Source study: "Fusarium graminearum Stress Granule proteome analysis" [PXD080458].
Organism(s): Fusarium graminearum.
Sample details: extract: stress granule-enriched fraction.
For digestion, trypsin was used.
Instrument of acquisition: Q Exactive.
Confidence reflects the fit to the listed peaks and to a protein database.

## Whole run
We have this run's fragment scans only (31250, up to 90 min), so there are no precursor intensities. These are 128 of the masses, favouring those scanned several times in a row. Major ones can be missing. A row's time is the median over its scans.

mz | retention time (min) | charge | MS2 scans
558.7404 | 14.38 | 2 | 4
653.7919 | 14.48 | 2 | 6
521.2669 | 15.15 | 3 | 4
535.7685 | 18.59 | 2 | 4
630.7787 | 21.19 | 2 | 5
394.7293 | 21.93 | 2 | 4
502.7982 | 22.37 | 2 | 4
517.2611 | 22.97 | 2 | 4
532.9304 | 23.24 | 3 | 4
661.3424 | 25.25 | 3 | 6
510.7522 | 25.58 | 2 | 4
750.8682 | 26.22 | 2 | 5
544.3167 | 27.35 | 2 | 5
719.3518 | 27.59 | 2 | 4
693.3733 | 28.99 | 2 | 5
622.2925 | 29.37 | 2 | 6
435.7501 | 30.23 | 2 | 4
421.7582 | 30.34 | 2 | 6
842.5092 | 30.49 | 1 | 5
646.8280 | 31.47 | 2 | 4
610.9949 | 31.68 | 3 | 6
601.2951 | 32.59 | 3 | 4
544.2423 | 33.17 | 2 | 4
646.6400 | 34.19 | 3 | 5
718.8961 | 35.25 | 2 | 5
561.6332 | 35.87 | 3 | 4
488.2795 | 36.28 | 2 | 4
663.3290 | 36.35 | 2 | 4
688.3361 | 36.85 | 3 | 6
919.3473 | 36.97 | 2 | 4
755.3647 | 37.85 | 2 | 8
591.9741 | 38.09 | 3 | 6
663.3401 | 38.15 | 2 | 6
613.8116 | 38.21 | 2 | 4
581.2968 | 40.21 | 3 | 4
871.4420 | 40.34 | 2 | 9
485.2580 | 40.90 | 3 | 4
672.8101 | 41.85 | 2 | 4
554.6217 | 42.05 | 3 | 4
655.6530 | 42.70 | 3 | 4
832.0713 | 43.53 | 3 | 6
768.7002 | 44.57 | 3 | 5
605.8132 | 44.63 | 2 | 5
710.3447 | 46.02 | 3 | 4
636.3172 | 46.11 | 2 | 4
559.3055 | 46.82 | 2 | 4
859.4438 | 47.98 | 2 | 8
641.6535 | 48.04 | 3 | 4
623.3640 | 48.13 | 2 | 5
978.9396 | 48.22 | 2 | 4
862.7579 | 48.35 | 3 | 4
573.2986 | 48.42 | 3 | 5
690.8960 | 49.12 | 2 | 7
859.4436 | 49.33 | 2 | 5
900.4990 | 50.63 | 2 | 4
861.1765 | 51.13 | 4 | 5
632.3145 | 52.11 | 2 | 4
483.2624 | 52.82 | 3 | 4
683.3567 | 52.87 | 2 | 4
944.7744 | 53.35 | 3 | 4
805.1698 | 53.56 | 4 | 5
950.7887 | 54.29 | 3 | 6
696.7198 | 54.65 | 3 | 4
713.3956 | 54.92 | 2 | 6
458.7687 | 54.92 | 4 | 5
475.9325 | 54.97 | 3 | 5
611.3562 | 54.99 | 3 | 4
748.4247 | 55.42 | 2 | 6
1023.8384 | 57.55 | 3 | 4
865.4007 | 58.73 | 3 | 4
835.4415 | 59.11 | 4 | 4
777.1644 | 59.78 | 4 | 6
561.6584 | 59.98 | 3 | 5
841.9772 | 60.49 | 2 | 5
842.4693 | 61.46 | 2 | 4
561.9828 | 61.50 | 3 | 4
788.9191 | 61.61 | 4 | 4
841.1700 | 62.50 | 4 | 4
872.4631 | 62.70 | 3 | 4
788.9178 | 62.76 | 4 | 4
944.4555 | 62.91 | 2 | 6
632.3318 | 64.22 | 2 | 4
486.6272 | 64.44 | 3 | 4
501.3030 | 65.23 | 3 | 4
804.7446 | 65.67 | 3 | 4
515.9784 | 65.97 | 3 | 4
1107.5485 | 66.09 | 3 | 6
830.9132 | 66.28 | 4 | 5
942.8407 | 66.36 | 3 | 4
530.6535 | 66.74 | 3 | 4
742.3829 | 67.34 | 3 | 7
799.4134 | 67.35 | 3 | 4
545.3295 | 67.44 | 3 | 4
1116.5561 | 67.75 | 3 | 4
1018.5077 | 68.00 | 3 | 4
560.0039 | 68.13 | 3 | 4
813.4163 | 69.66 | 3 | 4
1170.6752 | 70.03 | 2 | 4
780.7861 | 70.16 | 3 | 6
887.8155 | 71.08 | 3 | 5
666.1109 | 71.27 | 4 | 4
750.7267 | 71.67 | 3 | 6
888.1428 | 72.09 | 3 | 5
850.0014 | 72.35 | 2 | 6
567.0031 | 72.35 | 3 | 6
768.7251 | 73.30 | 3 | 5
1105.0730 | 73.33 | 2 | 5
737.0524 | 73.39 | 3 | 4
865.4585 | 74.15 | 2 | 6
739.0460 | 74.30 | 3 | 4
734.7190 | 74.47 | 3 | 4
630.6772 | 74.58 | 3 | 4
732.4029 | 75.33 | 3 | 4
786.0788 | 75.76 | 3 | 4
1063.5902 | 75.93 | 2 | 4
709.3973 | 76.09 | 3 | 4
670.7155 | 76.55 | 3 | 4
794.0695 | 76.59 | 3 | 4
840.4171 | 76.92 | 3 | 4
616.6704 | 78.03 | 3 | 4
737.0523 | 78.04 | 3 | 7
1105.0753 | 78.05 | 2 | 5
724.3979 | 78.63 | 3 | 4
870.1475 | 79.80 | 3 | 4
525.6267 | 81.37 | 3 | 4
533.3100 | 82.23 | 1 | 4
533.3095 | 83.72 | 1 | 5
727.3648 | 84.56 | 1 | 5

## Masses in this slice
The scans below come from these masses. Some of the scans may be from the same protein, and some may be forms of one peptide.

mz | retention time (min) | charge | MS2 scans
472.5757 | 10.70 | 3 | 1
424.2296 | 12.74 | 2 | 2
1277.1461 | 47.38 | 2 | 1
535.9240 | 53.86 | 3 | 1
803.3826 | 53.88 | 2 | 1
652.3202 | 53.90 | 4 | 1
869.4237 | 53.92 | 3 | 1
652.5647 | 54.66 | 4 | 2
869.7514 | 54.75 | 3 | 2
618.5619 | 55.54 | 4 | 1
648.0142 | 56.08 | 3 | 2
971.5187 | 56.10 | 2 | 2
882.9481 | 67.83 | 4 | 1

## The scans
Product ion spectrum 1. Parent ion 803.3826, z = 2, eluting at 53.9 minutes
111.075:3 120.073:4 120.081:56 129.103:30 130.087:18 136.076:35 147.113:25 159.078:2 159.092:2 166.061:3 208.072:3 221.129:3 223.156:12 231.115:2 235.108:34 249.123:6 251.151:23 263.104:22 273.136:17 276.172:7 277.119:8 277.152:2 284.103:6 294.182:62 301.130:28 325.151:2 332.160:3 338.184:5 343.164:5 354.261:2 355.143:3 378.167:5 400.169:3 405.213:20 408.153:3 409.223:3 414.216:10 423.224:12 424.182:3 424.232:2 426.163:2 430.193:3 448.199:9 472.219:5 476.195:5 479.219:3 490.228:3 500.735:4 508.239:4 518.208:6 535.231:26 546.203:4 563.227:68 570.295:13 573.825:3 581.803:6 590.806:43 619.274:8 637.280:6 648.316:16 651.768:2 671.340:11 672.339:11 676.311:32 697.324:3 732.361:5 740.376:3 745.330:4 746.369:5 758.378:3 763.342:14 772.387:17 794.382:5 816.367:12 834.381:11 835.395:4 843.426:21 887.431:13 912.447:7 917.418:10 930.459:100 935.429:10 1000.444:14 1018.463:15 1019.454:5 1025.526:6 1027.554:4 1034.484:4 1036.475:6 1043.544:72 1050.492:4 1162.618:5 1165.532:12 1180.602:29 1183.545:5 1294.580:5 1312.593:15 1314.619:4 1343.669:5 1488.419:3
Best match: DFYHLSATTFEFK
Conf.: 99%
Interpreted peaks:
  120.081 immonium F
  129.103 y1-H2O
  130.087 y1-NH3
  136.076 immonium Y
  147.113 y1
  159.078 int(SA)
  221.129 int(TF-CO)
  223.156 int(HL-CO)
  231.115 int(TF-H2O)
  235.108 a2
  249.123 int(TF)
  251.151 int(HL)
  263.104 b2
  273.136 int(YH-CO)
  276.172 y2-H2O
  277.119 int(FE)
  277.152 y2-NH3
  294.182 y2
  301.130 int(YH)
  338.184 int(HLS)
  378.167 int(TFE)
  405.213 y3-H2O
  408.153 b3-H2O
  409.223 int(HLSA)
  414.216 int(YHL)
  423.224 y3
  426.163 b3
  448.199 int(FYH)
  535.231 a4
  563.227 b4
  570.295 y4
  581.803 y10-H2O++
  590.806 y10++
  648.316 a5
  671.340 y5
  672.339 y11++
  676.311 b5
  745.330 b6-H2O
  763.342 b6
  772.387 y6
  794.382 p-H2O++
  816.367 b7-H2O
  834.381 b7
  843.426 y7
  912.447 y8-H2O
  917.418 b8-H2O
  930.459 y8
  935.429 b8
  1018.463 b9-H2O
  1025.526 y9-H2O
  1036.475 b9
  1043.544 y9
  1165.532 b10-H2O
  1180.602 y10
  1183.545 b10
  1294.580 b11-H2O
  1312.593 b11
  1343.669 y11

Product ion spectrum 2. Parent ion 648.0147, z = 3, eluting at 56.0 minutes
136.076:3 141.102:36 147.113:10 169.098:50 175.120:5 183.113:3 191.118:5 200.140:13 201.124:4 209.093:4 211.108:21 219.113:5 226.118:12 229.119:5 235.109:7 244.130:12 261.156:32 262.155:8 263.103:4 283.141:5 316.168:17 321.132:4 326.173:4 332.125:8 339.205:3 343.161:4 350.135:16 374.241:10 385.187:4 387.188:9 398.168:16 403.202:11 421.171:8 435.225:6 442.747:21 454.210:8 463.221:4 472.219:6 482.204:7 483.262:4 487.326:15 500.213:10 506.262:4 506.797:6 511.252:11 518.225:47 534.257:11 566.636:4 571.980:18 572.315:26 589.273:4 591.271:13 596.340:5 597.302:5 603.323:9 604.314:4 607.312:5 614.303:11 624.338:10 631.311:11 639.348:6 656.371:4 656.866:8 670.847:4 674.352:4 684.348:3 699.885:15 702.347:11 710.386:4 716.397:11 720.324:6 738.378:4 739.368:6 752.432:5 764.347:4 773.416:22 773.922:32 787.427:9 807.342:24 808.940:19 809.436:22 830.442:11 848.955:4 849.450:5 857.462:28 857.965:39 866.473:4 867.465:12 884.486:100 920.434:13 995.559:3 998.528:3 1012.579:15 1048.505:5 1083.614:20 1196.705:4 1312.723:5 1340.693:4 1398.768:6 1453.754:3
Best match: [Acetyl]-SVPAFSDIAKPANDLLNK
Conf.: 99%
Interpreted peaks:
  147.113 y1
  201.124 a2
  211.108 b2-H2O
  229.119 b2
  244.130 y2-NH3
  261.156 y2
  283.141 int(PAN)
  316.168 int(PAF)
  326.173 b3
  332.125 int(FSD-H2O)
  343.161 int(NDL)
  350.135 int(FSD)
  374.241 y3
  387.188 int(SDIA)
  398.168 int(PAND)
  403.202 int(PAFS)
  421.171 int(AFSD)
  442.747 y8++
  463.221 int(FSDI)
  487.326 y4
  506.797 y9++
  511.252 int(PANDL)
  518.225 int(PAFSD)
  571.980 y16+++
  572.315 y16+++ iso1
  624.338 int(PANDLL)
  631.311 b6
  656.371 y12++
  670.847 b13++
  699.885 y13++
  716.397 y6
  773.416 y14++
  773.922 y14++ iso1
  787.427 y7
  808.940 y15++
  809.436 y15++ iso1
  848.955 y16-NH3++
  849.450 y16-NH3++ iso1
  857.462 y16++
  857.965 y16++ iso1
  866.473 y8-H2O
  867.465 y8-NH3
  884.486 y8
  995.559 y9-NH3
  1012.579 y9
  1083.614 y10
  1196.705 y11
  1340.693 b13
  1398.768 y13

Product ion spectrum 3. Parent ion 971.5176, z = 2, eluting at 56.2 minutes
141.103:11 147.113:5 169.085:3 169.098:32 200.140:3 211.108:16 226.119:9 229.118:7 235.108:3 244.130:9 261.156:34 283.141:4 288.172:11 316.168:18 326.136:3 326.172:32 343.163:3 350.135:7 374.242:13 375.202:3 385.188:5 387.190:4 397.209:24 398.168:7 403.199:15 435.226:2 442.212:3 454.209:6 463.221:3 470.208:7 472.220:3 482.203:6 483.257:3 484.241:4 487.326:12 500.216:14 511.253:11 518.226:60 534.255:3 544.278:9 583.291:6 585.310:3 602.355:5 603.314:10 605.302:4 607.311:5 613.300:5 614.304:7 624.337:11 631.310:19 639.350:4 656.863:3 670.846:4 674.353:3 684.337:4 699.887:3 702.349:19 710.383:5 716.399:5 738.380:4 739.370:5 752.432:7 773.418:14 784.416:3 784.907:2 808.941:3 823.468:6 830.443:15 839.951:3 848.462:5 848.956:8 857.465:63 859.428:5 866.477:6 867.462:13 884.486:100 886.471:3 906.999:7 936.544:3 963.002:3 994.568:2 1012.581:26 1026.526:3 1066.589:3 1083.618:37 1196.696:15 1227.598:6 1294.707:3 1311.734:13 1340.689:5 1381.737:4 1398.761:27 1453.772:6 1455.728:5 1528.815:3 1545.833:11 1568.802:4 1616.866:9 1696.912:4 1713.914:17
The same neutral mass as scan 2, in a different charge state and at about the same time. The peaks in common include that scan's y9, y10, y11, y13, y13++, y14++, y15++ and y16++.
Best match: [Acetyl]-SVPAFSDIAKPANDLLNK
Conf.: 99%
Interpreted peaks:
  141.103 int(PA-CO)
  147.113 y1
  169.098 int(PA)
  200.140 int(AK)
  211.108 b2-H2O
  229.118 b2
  235.108 int(FS)
  244.130 y2-NH3
  261.156 y2
  283.141 int(PAN)
  316.168 int(PAF)
  326.172 b3
  343.163 int(NDL)
  350.135 int(FSD)
  374.242 y3
  387.190 int(SDIA)
  397.209 b4
  398.168 int(PAND)
  403.199 int(PAFS)
  463.221 int(FSDI)
  487.326 y4
  511.253 int(PANDL)
  518.226 int(PAFSD)
  544.278 b5
  602.355 y5
  603.314 a6
  613.300 b6-H2O
  624.337 int(PANDLL)
  631.310 b6
  670.846 b13++
  699.887 y13++
  716.399 y6
  773.418 y14++
  784.907 b15++
  808.941 y15++
  848.462 y16-H2O++
  848.956 y16-NH3++
  857.465 y16++
  859.428 b8
  866.477 y8-H2O
  867.462 y8-NH3
  884.486 y8
  906.999 y17++
  963.002 p-NH3++
  994.568 y9-H2O
  1012.581 y9
  1066.589 y10-NH3
  1083.618 y10
  1196.696 y11
  1294.707 y12-NH3
  1311.734 y12
  1340.689 b13
  1381.737 y13-NH3
  1398.761 y13
  1455.728 b14
  1528.815 y14-NH3
  1545.833 y14
  1568.802 b15
  1616.866 y15
  1696.912 y16-NH3
  1713.914 y16

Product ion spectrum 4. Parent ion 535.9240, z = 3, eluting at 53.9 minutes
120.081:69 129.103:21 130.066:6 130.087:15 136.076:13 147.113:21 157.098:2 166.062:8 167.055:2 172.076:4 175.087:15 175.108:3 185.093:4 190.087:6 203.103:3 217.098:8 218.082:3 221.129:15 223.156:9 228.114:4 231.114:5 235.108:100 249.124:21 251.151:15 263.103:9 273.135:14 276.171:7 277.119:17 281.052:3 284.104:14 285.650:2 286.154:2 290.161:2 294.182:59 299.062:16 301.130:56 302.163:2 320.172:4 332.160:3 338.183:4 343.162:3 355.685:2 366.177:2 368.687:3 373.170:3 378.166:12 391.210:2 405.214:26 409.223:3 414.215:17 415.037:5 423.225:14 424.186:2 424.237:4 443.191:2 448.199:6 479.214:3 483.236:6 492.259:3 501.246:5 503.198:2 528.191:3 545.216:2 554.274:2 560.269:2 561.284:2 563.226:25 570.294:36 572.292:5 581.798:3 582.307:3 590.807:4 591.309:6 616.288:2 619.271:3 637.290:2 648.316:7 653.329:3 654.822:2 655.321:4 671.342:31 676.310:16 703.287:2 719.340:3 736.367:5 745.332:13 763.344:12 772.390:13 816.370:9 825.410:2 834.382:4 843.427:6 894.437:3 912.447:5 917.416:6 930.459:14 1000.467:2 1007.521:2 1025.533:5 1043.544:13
The same neutral mass as scan 1, in a different charge state and at about the same time. Shared peaks include scan 1's y3, y4, y5, y6, y7, y8, y9 and y10++.
Best match: DFYHLSATTFEFK
Conf.: 99%
Interpreted peaks:
  120.081 immonium F
  129.103 y1-H2O
  130.087 y1-NH3
  136.076 immonium Y
  147.113 y1
  175.108 int(TT-CO)
  185.093 int(TT-H2O)
  203.103 int(TT)
  221.129 int(TF-CO)
  223.156 int(HL-CO)
  231.114 int(TF-H2O)
  235.108 a2
  249.124 int(TF)
  251.151 int(HL)
  263.103 b2
  273.135 int(YH-CO)
  276.171 y2-H2O
  277.119 int(FE)
  285.650 y4++
  294.182 y2
  301.130 int(YH)
  320.172 int(HLS-H2O)
  338.183 int(HLS)
  373.170 b6-H2O++
  378.166 int(TFE)
  405.214 y3-H2O
  409.223 int(HLSA)
  414.215 int(YHL)
  423.225 y3
  424.186 int(FEF)
  448.199 int(FYH)
  479.214 int(TTFE)
  501.246 int(YHLS)
  545.216 b4-H2O
  561.284 int(FYHL)
  563.226 b4
  570.294 y4
  581.798 y10-H2O++
  590.807 y10++
  591.309 y10++ iso1
  648.316 a5
  653.329 y5-H2O
  671.342 y5
  676.310 b5
  745.332 b6-H2O
  763.344 b6
  772.390 y6
  816.370 b7-H2O
  825.410 y7-H2O
  834.382 b7
  843.427 y7
  912.447 y8-H2O
  917.416 b8-H2O
  930.459 y8
  1025.533 y9-H2O
  1043.544 y9

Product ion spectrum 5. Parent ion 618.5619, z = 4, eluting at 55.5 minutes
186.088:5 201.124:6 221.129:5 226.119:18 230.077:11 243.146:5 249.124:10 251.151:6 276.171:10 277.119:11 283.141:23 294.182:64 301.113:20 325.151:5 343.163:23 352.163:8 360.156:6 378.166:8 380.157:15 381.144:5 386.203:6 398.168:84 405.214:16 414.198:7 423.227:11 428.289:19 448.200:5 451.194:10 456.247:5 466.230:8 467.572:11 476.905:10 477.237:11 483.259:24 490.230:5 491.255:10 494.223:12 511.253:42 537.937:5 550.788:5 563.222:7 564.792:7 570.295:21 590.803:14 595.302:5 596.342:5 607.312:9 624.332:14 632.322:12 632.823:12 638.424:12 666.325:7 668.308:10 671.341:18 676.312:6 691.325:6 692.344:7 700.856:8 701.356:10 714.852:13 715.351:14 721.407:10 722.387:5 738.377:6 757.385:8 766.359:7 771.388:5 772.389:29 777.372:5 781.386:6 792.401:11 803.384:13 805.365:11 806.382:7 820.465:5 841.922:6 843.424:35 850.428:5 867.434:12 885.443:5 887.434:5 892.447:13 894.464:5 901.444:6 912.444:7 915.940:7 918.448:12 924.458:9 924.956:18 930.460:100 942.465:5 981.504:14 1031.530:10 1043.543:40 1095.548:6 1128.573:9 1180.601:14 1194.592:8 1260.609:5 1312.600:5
Against scan 1, this peptide measures about 865.47 Da heavier. Shared peaks include that scan's y4, y5, y6, y7, y8, y9, y10 and y10++. Moved by the same mass: that scan's b2 to 1128.573 (b10 here).
Best match: PANDLLNKDFYHLSATTFEFK
Conf.: 99%
Interpreted peaks:
  186.088 int(AN)
  201.124 int(LS)
  221.129 int(TF-CO)
  230.077 int(ND)
  243.146 int(NK)
  249.124 int(TF)
  251.151 int(HL)
  276.171 y2-H2O
  277.119 int(FE)
  283.141 b3
  294.182 y2
  301.113 int(AND)
  343.163 int(NDL)
  360.156 int(TFE-H2O)
  378.166 int(TFE)
  380.157 b4-H2O
  381.144 b4-NH3
  398.168 b4
  405.214 y3-H2O
  414.198 int(ANDL)
  423.227 y3
  448.200 int(FYH)
  456.247 int(NDLL)
  476.905 b12+++
  477.237 b12+++ iso1
  483.259 a5
  491.255 b9++
  494.223 b5-NH3
  511.253 b5
  564.792 b10++
  570.295 y4
  590.803 y10++
  596.342 a6
  607.312 b6-NH3
  624.332 b6
  671.341 y5
  714.852 b12++
  715.351 b12++ iso1
  738.377 b7
  771.388 b13++
  772.389 y6
  803.384 y13++
  841.922 b15-NH3++
  843.424 y7
  850.428 b15++
  867.434 y14++
  892.447 b16-NH3++
  912.444 y8-H2O
  915.940 y15-NH3++
  924.458 y15++
  924.956 y15++ iso1
  930.460 y8
  942.465 b17-H2O++
  981.504 b9
  1043.543 y9
  1128.573 b10
  1180.601 y10

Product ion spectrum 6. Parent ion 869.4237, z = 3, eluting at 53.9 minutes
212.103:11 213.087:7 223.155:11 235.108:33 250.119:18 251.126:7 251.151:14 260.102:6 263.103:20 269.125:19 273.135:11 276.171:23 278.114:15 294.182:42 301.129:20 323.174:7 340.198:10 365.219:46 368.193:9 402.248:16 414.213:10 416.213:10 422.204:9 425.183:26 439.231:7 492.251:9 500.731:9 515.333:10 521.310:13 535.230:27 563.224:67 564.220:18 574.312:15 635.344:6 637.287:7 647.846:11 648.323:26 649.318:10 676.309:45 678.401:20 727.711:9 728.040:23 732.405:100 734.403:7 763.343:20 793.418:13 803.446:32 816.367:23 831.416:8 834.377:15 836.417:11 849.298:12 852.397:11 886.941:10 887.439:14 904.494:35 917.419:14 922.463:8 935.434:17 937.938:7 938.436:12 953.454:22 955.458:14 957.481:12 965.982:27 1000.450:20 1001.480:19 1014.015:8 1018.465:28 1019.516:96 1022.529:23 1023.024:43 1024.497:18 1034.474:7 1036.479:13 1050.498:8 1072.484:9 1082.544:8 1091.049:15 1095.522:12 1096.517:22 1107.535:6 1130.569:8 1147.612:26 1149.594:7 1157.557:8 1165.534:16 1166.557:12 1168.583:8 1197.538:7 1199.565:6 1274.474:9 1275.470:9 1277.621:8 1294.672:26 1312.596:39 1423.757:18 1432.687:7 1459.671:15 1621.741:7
Compared with scan 1, the neutral mass is about 1000.50 Da heavier. Recurring here: scan 1's b4, b5, b6, b7, b8, b9, b11 and y2. Moved by the same mass, divided by the ion's charge: scan 1's y1 to 1147.612 (y11 here), y10++ to 1091.049 (y20++ here).
Best match: DFYHLSATTFEFKDTAPNGVAFK
Conf.: 99%
Interpreted peaks:
  212.103 int(PN)
  223.155 int(HL-CO)
  235.108 a2
  251.151 int(HL)
  263.103 b2
  269.125 int(PNG)
  273.135 int(YH-CO)
  276.171 y2-H2O
  294.182 y2
  301.129 int(YH)
  365.219 y3
  368.193 int(PNGV)
  414.213 int(YHL)
  416.213 int(KDTA)
  439.231 int(PNGVA)
  521.310 y5
  535.230 a4
  563.224 b4
  574.312 y11++
  635.344 y6
  647.846 y12++
  676.309 b5
  727.711 y20+++
  732.405 y7
  763.343 b6
  803.446 y8
  816.367 b7-H2O
  834.377 b7
  836.417 y15++
  886.941 y16++
  887.439 y16++ iso1
  904.494 y9
  917.419 b8-H2O
  922.463 y17++
  935.434 b8
  937.938 b16++
  938.436 b16++ iso1
  957.481 y18-NH3++
  965.982 y18++
  1014.015 y19-NH3++
  1018.465 b9-H2O
  1019.516 y10
  1022.529 y19++
  1023.024 y19++ iso1
  1034.474 b18-H2O++
  1036.479 b9
  1082.544 y20-NH3++
  1091.049 y20++
  1130.569 y11-NH3
  1147.612 y11
  1165.534 b10-H2O
  1294.672 y12
  1312.596 b11
  1459.671 b12
Looks chimeric with: NYFPDYEGGDDYAAAC[Carbamidomethyl]DYILNR [z=3] - b2 278.114, y3 402.248, b3 425.183, y4 515.333, y6 793.418, y7 953.454, y8 1024.497, y9 1095.522, y10 1166.557

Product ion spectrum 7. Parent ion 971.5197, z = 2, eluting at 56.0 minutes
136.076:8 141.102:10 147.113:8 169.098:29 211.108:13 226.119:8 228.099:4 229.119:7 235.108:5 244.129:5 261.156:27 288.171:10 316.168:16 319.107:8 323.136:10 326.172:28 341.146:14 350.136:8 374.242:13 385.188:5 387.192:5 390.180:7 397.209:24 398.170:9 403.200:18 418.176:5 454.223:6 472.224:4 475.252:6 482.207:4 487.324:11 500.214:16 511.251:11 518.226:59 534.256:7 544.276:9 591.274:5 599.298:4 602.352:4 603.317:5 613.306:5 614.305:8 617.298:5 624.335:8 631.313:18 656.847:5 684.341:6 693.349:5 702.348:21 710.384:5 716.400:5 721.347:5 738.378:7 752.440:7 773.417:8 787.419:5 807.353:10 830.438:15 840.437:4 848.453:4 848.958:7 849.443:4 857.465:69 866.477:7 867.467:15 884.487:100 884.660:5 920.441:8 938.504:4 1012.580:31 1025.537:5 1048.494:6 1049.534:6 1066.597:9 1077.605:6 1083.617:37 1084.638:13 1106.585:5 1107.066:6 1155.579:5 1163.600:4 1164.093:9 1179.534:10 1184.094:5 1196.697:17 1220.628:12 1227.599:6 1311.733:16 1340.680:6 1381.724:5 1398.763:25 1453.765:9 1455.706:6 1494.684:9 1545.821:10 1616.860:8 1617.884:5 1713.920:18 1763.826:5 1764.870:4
Same neutral mass as scan 2, at another charge and at about the same time. Shared peaks include scan 2's y6, y8, y9, y10, y11, y13, y14++ and y16++.
Best match: [Acetyl]-SVPAFSDIAKPANDLLNK
Conf.: 99%
Interpreted peaks:
  141.102 int(PA-CO)
  147.113 y1
  169.098 int(PA)
  211.108 b2-H2O
  229.119 b2
  235.108 int(FS)
  244.129 y2-NH3
  261.156 y2
  316.168 int(PAF)
  326.172 b3
  350.136 int(FSD)
  374.242 y3
  397.209 b4
  398.170 int(PAND)
  403.200 int(PAFS)
  487.324 y4
  511.251 int(PANDL)
  518.226 int(PAFSD)
  544.276 b5
  602.352 y5
  603.317 a6
  613.306 b6-H2O
  624.335 int(PANDLL)
  631.313 b6
  716.400 y6
  773.417 y14++
  848.453 y16-H2O++
  848.958 y16-NH3++
  857.465 y16++
  866.477 y8-H2O
  867.467 y8-NH3
  884.487 y8
  1012.580 y9
  1066.597 y10-NH3
  1083.617 y10
  1196.697 y11
  1311.733 y12
  1340.680 b13
  1381.724 y13-NH3
  1398.763 y13
  1455.706 b14
  1545.821 y14
  1616.860 y15
  1713.920 y16

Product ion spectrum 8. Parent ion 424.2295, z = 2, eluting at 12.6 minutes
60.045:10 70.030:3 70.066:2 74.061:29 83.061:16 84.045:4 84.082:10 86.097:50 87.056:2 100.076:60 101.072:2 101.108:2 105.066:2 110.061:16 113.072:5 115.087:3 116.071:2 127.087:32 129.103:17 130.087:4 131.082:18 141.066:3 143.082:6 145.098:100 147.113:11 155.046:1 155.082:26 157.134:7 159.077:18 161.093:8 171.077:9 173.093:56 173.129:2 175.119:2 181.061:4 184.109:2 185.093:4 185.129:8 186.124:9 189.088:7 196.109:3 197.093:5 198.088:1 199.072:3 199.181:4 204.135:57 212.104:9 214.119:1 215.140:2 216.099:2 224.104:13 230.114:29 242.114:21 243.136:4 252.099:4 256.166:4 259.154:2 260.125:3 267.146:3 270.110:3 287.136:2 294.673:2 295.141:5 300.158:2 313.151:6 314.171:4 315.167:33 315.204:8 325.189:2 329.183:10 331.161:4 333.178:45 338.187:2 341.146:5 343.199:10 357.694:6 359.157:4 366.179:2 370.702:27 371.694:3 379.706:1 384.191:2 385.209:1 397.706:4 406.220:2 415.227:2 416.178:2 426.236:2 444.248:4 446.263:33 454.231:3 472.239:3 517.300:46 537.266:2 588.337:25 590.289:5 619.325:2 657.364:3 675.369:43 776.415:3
Best match: ATSAAIEGK
Conf.: 99%
Interpreted peaks:
  60.045 immonium S
  74.061 immonium T
  84.045 immonium E-H2O
  84.082 immonium K-NH3
  86.097 immonium L/I
  101.108 immonium K
  115.087 int(AA-CO)
  129.103 y1-H2O
  130.087 y1-NH3
  131.082 int(SA-CO)
  141.066 int(SA-H2O)
  143.082 int(AA)
  145.098 a2
  147.113 y1
  155.082 b2-H2O
  157.134 int(AI-CO)
  159.077 int(SA)
  161.093 int(TS-CO)
  171.077 int(TS-H2O)
  173.093 b2
  185.129 int(AI)
  186.124 y2-H2O
  189.088 int(TS)
  204.135 y2
  212.104 int(SAA-H2O)
  215.140 int(IE-CO)
  230.114 int(SAA)
  242.114 b3-H2O
  243.136 int(IE)
  256.166 int(AAI)
  259.154 y5++
  260.125 b3
  294.673 y6++
  300.158 int(IEG)
  313.151 b4-H2O
  314.171 int(AIE)
  315.167 y3-H2O
  329.183 y7-H2O++
  331.161 b4
  333.178 y3
  338.187 y7++
  343.199 int(SAAI)
  379.706 y8-H2O++
  384.191 b5-H2O
  385.209 int(AAIE)
  415.227 p-H2O++
  446.263 y4
  517.300 y5
  588.337 y6
  657.364 y7-H2O
  675.369 y7
  776.415 y8

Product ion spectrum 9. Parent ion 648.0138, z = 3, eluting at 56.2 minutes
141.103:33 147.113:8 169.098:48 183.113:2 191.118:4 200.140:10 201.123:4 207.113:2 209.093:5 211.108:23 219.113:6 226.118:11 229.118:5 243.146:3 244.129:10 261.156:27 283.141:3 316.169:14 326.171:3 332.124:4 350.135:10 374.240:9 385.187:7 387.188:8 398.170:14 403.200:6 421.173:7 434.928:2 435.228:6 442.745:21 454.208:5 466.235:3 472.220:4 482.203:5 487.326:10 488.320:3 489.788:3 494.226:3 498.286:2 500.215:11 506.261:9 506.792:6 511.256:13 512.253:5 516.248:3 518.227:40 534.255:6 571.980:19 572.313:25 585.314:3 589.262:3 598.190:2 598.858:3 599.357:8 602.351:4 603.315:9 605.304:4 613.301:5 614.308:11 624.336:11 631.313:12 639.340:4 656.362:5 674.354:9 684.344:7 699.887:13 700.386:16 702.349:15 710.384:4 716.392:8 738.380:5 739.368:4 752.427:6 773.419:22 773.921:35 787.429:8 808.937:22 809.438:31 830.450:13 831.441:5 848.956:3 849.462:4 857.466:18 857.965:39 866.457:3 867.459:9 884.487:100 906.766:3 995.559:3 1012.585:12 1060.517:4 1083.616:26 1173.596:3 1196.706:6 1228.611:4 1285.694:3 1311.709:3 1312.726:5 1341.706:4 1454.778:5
The same neutral mass as scan 3, in a different charge state and at about the same time. The peaks in common include that scan's y9, y10, y11, y12, y13++, y14++, y15++ and y16++.
Best match: [Acetyl]-SVPAFSDIAKPANDLLNK
Conf.: 99%
Interpreted peaks:
  147.113 y1
  201.123 a2
  211.108 b2-H2O
  229.118 b2
  243.146 y2-H2O
  244.129 y2-NH3
  261.156 y2
  283.141 int(PAN)
  326.171 b3
  332.124 int(FSD-H2O)
  350.135 int(FSD)
  374.240 y3
  387.188 int(SDIA)
  398.170 int(PAND)
  403.200 int(PAFS)
  421.173 int(AFSD)
  442.745 y8++
  487.326 y4
  498.286 y9-NH3++
  506.792 y9++
  518.227 int(PAFSD)
  571.980 y16+++
  572.313 y16+++ iso1
  585.314 y5-NH3
  598.858 y11++
  602.351 y5
  603.315 a6
  605.304 b12-NH3++
  613.301 b6-H2O
  624.336 int(PANDLL)
  631.313 b6
  656.362 y12++
  699.887 y13++
  700.386 y13++ iso1
  716.392 y6
  773.419 y14++
  773.921 y14++ iso1
  787.429 y7
  808.937 y15++
  809.438 y15++ iso1
  848.956 y16-NH3++
  849.462 y16-NH3++ iso1
  857.466 y16++
  867.459 y8-NH3
  884.487 y8
  995.559 y9-NH3
  1012.585 y9
  1083.616 y10
  1196.706 y11
  1311.709 y12

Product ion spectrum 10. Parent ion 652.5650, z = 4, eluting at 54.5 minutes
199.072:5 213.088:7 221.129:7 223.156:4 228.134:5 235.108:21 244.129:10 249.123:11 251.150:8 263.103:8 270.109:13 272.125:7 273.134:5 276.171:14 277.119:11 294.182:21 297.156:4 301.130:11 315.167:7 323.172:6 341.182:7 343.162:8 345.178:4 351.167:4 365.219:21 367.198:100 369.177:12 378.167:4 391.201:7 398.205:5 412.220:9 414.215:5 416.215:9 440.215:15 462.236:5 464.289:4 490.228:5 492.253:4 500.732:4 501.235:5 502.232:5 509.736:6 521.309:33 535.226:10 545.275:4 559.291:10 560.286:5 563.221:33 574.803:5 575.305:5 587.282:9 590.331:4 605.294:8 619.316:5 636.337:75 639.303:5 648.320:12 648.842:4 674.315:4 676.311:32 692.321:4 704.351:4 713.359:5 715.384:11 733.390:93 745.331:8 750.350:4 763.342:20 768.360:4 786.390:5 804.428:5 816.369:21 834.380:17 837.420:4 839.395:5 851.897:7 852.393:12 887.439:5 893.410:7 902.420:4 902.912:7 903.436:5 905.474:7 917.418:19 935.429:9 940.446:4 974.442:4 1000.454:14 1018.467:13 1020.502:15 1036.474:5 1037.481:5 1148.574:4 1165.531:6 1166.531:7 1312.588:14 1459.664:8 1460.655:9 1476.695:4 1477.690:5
Against scan 6, the neutral mass is about 0.98 Da heavier. The peaks in common include that scan's b7, b8, b9, b11, b12, y2, y3 and y5. Moved by the same mass: that scan's y6 to 636.337, y7 to 733.390, y8 to 804.428, y9 to 905.474, y10 to 1020.502.
Best match: DFYHLSATTFEFKDTAPN[Deamidated]GVAFK
Conf.: 99%
Interpreted peaks:
  213.088 int(PN[Deamidated])
  221.129 int(TF-CO)
  223.156 int(HL-CO)
  228.134 int(GVA)
  235.108 a2
  244.129 int(KD)
  249.123 int(TF)
  251.150 int(HL)
  263.103 b2
  270.109 int(PN[Deamidated]G)
  272.125 int(N[Deamidated]GV)
  273.134 int(YH-CO)
  276.171 y2-H2O
  277.119 int(FE)
  294.182 y2
  301.130 int(YH)
  343.162 int(N[Deamidated]GVA)
  345.178 int(KDT)
  365.219 y3
  367.198 y7++
  369.177 int(PN[Deamidated]GV)
  378.167 int(TFE)
  391.201 int(FKD)
  414.215 int(YHL)
  416.215 int(KDTA)
  440.215 int(PN[Deamidated]GVA)
  464.289 y4
  509.736 b9-H2O++
  521.309 y5
  563.221 b4
  574.803 y11++
  575.305 y11++ iso1
  587.282 int(PN[Deamidated]GVAF)
  619.316 y6-NH3
  636.337 y6
  648.320 a5
  676.311 b5
  704.351 y13-NH3++
  733.390 y7
  745.331 b6-H2O
  763.342 b6
  786.390 y14++
  804.428 y8
  816.369 b7-H2O
  834.380 b7
  851.897 b14++
  852.393 b14++ iso1
  887.439 y16++
  893.410 b15-H2O++
  902.420 b15++
  905.474 y9
  917.418 b8-H2O
  935.429 b8
  1018.467 b9-H2O
  1020.502 y10
  1036.474 b9
  1037.481 b9 iso1
  1165.531 b10-H2O
  1166.531 b10-H2O iso1
  1312.588 b11
  1459.664 b12
  1460.655 b12 iso1

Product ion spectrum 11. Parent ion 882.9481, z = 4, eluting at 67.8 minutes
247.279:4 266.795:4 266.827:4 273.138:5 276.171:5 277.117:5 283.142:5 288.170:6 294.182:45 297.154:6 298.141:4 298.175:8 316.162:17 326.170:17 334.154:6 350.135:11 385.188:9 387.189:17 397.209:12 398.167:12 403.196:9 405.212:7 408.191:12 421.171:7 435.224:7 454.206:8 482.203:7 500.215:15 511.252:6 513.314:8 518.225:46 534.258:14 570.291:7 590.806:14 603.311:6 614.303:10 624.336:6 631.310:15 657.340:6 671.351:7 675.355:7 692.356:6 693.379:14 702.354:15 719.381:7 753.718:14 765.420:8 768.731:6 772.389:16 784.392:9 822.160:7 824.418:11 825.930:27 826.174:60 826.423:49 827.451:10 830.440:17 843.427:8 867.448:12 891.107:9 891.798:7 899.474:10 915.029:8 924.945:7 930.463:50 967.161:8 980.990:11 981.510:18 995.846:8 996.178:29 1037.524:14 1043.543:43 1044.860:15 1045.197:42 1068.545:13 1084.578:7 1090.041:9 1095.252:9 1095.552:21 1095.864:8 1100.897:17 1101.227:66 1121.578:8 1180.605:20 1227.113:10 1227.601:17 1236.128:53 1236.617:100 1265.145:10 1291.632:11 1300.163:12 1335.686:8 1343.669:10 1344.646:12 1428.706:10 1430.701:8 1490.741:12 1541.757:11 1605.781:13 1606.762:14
Relative to scan 7, the neutral mass is about 1586.74 Da heavier. Shared peaks include scan 7's b3, b4 and b6.
Best match: [Acetyl]-SVPAFSDIAKPANDLLNKDFYHLSATTFEFK
Conf.: 99%
Interpreted peaks:
  276.171 y2-H2O
  283.142 int(PAN)
  294.182 y2
  298.175 a3
  326.170 b3
  350.135 int(FSD)
  387.189 int(SDIA)
  397.209 b4
  398.167 int(PAND)
  403.196 int(PAFS)
  405.212 y3-H2O
  421.171 int(AFSD)
  511.252 int(PANDL)
  518.225 int(PAFSD)
  570.291 y4
  590.806 y10++
  603.311 a6
  624.336 int(PANDLL)
  631.310 b6
  671.351 y5
  772.389 y6
  824.418 y21+++
  843.427 y7
  930.463 b9
  980.990 y16++
  995.846 y26+++
  1037.524 y17++
  1043.543 y9
  1044.860 y27+++
  1045.197 y27+++ iso1
  1068.545 y28+++
  1100.897 y29+++
  1180.605 y10
  1227.113 y21-H2O++
  1227.601 y21-NH3++
  1236.128 y21++
  1291.632 b23-NH3++
  1300.163 b23++
  1335.686 y23++
  1343.669 y11
  1490.741 y12
  1605.781 y13

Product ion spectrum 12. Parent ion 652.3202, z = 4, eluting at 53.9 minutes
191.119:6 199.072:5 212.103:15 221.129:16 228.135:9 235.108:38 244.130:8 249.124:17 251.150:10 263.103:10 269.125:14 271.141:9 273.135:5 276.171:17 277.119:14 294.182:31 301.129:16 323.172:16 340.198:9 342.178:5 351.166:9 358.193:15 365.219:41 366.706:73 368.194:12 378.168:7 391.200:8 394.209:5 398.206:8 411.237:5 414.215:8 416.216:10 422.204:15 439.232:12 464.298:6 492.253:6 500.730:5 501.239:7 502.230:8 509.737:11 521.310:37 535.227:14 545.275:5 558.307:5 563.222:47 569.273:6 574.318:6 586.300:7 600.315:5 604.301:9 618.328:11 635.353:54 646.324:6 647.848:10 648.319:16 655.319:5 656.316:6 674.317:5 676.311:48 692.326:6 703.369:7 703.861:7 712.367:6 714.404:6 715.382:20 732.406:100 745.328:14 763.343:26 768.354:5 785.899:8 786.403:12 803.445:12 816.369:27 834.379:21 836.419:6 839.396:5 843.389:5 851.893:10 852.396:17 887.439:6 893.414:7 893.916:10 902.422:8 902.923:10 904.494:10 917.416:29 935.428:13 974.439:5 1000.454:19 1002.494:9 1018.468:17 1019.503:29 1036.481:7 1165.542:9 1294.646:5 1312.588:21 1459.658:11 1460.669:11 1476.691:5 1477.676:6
Same neutral mass as scan 6, at another charge and at about the same time. Shared peaks include scan 6's y3, y5, y6, y7, y8, y9, y12++ and y15++.
Best match: DFYHLSATTFEFKDTAPNGVAFK
Conf.: 99%
Interpreted peaks:
  212.103 int(PN)
  221.129 int(TF-CO)
  228.135 int(GVA)
  235.108 a2
  244.130 int(KD)
  249.124 int(TF)
  251.150 int(HL)
  263.103 b2
  269.125 int(PNG)
  271.141 int(NGV)
  273.135 int(YH-CO)
  276.171 y2-H2O
  277.119 int(FE)
  294.182 y2
  301.129 int(YH)
  342.178 int(NGVA)
  358.193 y7-NH3++
  365.219 y3
  366.706 y7++
  368.194 int(PNGV)
  378.168 int(TFE)
  391.200 int(FKD)
  414.215 int(YHL)
  416.216 int(KDTA)
  439.232 int(PNGVA)
  509.737 b9-H2O++
  521.310 y5
  563.222 b4
  586.300 int(PNGVAF)
  618.328 y6-NH3
  635.353 y6
  647.848 y12++
  648.319 a5
  676.311 b5
  712.367 y13++
  715.382 y7-NH3
  732.406 y7
  745.328 b6-H2O
  763.343 b6
  785.899 y14++
  786.403 y14++ iso1
  803.445 y8
  816.369 b7-H2O
  834.379 b7
  836.419 y15++
  851.893 b14++
  852.396 b14++ iso1
  893.414 b15-H2O++
  893.916 b15-H2O++ iso1
  902.422 b15++
  902.923 b15++ iso1
  904.494 y9
  917.416 b8-H2O
  935.428 b8
  1002.494 y10-NH3
  1018.468 b9-H2O
  1036.481 b9
  1165.542 b10-H2O
  1312.588 b11
  1459.658 b12
  1460.669 b12 iso1

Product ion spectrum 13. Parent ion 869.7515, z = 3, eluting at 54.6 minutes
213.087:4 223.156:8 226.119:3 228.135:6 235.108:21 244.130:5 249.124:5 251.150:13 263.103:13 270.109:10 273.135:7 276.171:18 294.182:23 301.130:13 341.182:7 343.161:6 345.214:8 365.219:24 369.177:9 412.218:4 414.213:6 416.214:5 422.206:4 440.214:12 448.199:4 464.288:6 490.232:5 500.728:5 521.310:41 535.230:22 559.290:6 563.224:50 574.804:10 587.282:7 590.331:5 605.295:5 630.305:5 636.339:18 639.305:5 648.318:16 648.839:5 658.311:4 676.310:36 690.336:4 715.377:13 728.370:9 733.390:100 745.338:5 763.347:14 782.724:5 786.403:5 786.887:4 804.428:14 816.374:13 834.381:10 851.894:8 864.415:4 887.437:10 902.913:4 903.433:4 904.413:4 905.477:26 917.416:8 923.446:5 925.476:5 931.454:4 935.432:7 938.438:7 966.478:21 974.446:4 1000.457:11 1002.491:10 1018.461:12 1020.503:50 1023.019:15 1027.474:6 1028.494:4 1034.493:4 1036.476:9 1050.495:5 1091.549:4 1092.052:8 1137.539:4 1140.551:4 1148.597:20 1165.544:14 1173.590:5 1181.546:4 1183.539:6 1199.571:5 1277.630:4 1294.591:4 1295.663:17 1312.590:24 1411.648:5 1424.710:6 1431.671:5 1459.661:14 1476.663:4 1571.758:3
Same neutral mass as scan 10, in a different charge state and at about the same time. Shared peaks include scan 10's y5, y6, y7, y8, y9, y10, y11++ and y16++.
Best match: DFYHLSATTFEFKDTAPN[Deamidated]GVAFK
Conf.: 99%
Interpreted peaks:
  213.087 int(PN[Deamidated])
  223.156 int(HL-CO)
  228.135 int(GVA)
  235.108 a2
  244.130 int(KD)
  249.124 int(TF)
  251.150 int(HL)
  263.103 b2
  270.109 int(PN[Deamidated]G)
  273.135 int(YH-CO)
  276.171 y2-H2O
  294.182 y2
  301.130 int(YH)
  343.161 int(N[Deamidated]GVA)
  365.219 y3
  369.177 int(PN[Deamidated]GV)
  414.213 int(YHL)
  416.214 int(KDTA)
  440.214 int(PN[Deamidated]GVA)
  448.199 int(FYH)
  464.288 y4
  521.310 y5
  535.230 a4
  563.224 b4
  574.804 y11++
  587.282 int(PN[Deamidated]GVAF)
  636.339 y6
  648.318 a5
  676.310 b5
  733.390 y7
  745.338 b6-H2O
  763.347 b6
  804.428 y8
  816.374 b7-H2O
  834.381 b7
  851.894 b14++
  887.437 y16++
  905.477 y9
  917.416 b8-H2O
  935.432 b8
  966.478 y18++
  1002.491 y10-H2O
  1018.461 b9-H2O
  1020.503 y10
  1023.019 y19++
  1036.476 b9
  1091.549 y20++
  1092.052 y20++ iso1
  1148.597 y11
  1165.544 b10-H2O
  1183.539 b10
  1294.591 b11-H2O
  1295.663 y12
  1312.590 b11
  1424.710 y13
  1431.671 a12
  1459.661 b12

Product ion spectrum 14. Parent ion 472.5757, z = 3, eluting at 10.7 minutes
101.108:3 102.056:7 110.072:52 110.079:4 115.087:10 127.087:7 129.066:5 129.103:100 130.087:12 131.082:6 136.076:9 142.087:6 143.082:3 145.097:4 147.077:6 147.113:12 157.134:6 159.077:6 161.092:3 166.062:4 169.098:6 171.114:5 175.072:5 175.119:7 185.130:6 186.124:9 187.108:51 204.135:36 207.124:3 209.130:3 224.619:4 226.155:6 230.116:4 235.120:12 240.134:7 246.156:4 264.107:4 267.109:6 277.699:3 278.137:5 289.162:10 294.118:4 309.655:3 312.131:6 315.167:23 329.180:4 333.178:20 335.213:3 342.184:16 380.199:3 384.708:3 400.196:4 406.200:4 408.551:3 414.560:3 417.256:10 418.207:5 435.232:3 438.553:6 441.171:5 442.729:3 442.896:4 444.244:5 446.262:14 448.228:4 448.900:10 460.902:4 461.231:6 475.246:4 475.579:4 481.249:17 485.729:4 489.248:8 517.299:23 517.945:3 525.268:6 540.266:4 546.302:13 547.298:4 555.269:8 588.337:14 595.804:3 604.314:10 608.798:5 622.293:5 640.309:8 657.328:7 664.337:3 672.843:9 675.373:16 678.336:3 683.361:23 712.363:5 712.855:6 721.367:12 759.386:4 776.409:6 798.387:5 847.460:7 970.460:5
Relative to scan 8, this peptide measures about 568.26 Da heavier. Shared peaks include scan 8's y1, y2, y3, y4, y5, y6, y7 and y8.
Best match: SSHEKATSAAIEGK
Conf.: 99%
Interpreted peaks:
  101.108 immonium K
  102.056 immonium E
  110.072 immonium H
  129.103 y1-H2O
  130.087 y1-NH3
  147.077 a2
  147.113 y1
  175.072 b2
  186.124 y2-H2O
  187.108 y2-NH3
  204.135 y2
  230.116 int(SAA)
  294.118 b3-H2O
  312.131 b3
  315.167 y3-H2O
  329.180 y7-H2O++
  333.178 y3
  380.199 y8-NH3++
  441.171 b4
  446.262 y4
  485.729 b10++
  517.299 y5
  588.337 y6
  622.293 b6-H2O
  640.309 b6
  675.373 y7
  759.386 y8-NH3
  776.409 y8
  847.460 y9
  970.460 b10

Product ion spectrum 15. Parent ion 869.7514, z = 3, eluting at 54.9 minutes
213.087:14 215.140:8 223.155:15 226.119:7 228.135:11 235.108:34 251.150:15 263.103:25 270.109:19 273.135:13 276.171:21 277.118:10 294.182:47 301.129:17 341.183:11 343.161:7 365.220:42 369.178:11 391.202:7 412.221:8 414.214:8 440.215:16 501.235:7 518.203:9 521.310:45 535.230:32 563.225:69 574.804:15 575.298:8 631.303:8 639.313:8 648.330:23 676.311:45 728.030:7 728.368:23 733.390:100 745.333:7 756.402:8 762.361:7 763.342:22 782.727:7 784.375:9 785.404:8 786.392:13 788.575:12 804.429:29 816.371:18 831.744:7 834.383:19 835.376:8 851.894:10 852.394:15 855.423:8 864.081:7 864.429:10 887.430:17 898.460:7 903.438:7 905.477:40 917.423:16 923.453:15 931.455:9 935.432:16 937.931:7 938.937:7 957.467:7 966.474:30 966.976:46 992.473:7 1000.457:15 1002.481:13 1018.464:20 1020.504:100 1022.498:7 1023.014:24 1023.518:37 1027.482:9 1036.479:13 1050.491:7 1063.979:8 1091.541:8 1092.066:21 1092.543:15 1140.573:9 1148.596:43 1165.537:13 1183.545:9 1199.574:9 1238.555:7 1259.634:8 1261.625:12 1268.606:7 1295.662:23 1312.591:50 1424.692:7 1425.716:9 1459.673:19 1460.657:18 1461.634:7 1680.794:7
The same precursor as scan 13 and at about the same time. Recurring here: that scan's y11, y11++, y12, y13, y16++, y18++, y19++ and y20++.
Best match: DFYHLSATTFEFKDTAPN[Deamidated]GVAFK
Conf.: 98%
Interpreted peaks:
  213.087 int(PN[Deamidated])
  223.155 int(HL-CO)
  228.135 int(GVA)
  235.108 a2
  251.150 int(HL)
  263.103 b2
  270.109 int(PN[Deamidated]G)
  273.135 int(YH-CO)
  276.171 y2-H2O
  277.118 int(FE)
  294.182 y2
  301.129 int(YH)
  343.161 int(N[Deamidated]GVA)
  365.220 y3
  369.178 int(PN[Deamidated]GV)
  414.214 int(YHL)
  440.215 int(PN[Deamidated]GVA)
  521.310 y5
  535.230 a4
  563.225 b4
  574.804 y11++
  648.330 y12++
  676.311 b5
  728.030 y20+++
  733.390 y7
  745.333 b6-H2O
  763.342 b6
  786.392 y14++
  804.429 y8
  816.371 b7-H2O
  834.383 b7
  851.894 b14++
  852.394 b14++ iso1
  864.081 p-NH3+++
  887.430 y16++
  905.477 y9
  917.423 b8-H2O
  935.432 b8
  937.931 b16++
  957.467 y18-H2O++
  966.474 y18++
  966.976 y18++ iso1
  1002.481 y10-H2O
  1018.464 b9-H2O
  1020.504 y10
  1023.014 y19++
  1023.518 y19++ iso1
  1036.479 b9
  1063.979 b19-NH3++
  1091.541 y20++
  1148.596 y11
  1165.537 b10-H2O
  1183.545 b10
  1295.662 y12
  1312.591 b11
  1424.692 y13
  1459.673 b12

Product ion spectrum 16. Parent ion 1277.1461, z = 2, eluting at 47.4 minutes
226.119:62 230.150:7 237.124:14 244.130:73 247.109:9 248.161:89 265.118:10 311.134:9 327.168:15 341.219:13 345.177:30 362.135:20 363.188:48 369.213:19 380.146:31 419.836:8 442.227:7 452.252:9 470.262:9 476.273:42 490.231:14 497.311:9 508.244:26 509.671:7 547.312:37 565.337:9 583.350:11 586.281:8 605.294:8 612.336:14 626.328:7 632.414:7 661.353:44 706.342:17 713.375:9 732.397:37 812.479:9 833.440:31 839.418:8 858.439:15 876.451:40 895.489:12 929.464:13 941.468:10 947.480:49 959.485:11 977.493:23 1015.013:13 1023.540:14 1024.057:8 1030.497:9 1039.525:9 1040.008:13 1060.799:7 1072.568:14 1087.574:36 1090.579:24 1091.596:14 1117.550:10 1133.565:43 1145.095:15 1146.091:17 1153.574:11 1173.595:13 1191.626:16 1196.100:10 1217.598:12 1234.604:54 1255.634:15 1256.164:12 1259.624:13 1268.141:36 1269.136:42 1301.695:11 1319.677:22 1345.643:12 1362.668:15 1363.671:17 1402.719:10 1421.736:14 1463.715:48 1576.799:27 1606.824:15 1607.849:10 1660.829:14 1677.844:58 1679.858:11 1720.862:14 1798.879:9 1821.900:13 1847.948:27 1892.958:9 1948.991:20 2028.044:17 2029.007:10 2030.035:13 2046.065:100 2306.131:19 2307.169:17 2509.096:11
Best match: YTDKPTGLTLTQTWNTANALDTK
Conf.: 99%
Interpreted peaks:
  230.150 y2-H2O
  237.124 a2
  244.130 int(DK)
  247.109 b2-H2O
  248.161 y2
  265.118 b2
  345.177 y3-H2O
  362.135 b3-H2O
  363.188 y3
  369.213 int(PTGL)
  380.146 b3
  442.227 int(TDKP)
  470.262 int(PTGLT)
  476.273 y4
  490.231 b4-H2O
  508.244 b4
  547.312 y5
  583.350 int(PTGLTL)
  605.294 b5
  661.353 y6
  706.342 b6
  732.397 y7
  833.440 y8
  839.418 y15++
  858.439 b8-H2O
  876.451 b8
  929.464 y9-H2O
  947.480 y9
  959.485 b9-H2O
  977.493 b9
  1015.013 y19-NH3++
  1023.540 y19++
  1030.497 b19-H2O++
  1039.525 b19++
  1072.568 b10-H2O
  1087.574 y20++
  1090.579 b10
  1133.565 y10
  1145.095 y21++
  1153.574 b21++
  1191.626 b11
  1217.598 y11-NH3
  1234.604 y11
  1268.141 p-H2O++
  1301.695 b12-H2O
  1319.677 b12
  1345.643 y12-NH3
  1362.668 y12
  1363.671 y12 iso1
  1402.719 b13-H2O
  1463.715 y13
  1576.799 y14
  1606.824 b14
  1660.829 y15-NH3
  1677.844 y15
  1720.862 b15
  1821.900 b16
  1847.948 y17
  1892.958 b17
  1948.991 y18
  2028.044 y19-H2O
  2029.007 y19-NH3
  2046.065 y19
  2306.131 b21

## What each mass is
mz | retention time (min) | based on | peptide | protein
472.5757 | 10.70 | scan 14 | SSHEKATSAAIEGK | VDAC
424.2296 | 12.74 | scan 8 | ATSAAIEGK | VDAC
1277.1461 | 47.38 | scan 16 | YTDKPTGLTLTQTWNTANALDTK | VDAC
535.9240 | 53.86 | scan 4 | DFYHLSATTFEFK | VDAC
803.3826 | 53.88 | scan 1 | DFYHLSATTFEFK | VDAC
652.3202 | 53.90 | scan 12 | DFYHLSATTFEFKDTAPNGVAFK | VDAC
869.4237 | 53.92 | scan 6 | DFYHLSATTFEFKDTAPNGVAFK | VDAC
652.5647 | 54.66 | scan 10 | DFYHLSATTFEFKDTAPN[Deamidated]GVAFK | VDAC
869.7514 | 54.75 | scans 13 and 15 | DFYHLSATTFEFKDTAPN[Deamidated]GVAFK | VDAC
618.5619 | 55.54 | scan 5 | PANDLLNKDFYHLSATTFEFK | VDAC
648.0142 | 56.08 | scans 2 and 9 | [Acetyl]-SVPAFSDIAKPANDLLNK | VDAC
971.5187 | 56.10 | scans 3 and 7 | [Acetyl]-SVPAFSDIAKPANDLLNK | VDAC
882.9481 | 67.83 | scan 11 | [Acetyl]-SVPAFSDIAKPANDLLNKDFYHLSATTFEFK | VDAC

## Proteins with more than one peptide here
- Scans 1, 2, 3, 4, 5, 6, 7, 8, 9, 10, 11, 12, 13, 14, 15 and 16: 8 peptides of Mitochondrial outer membrane protein porin (VDAC, A0A3G9D3C1, Gibberella zeae). These scans cover residues 2-42 and 47-83 of its 283 residues.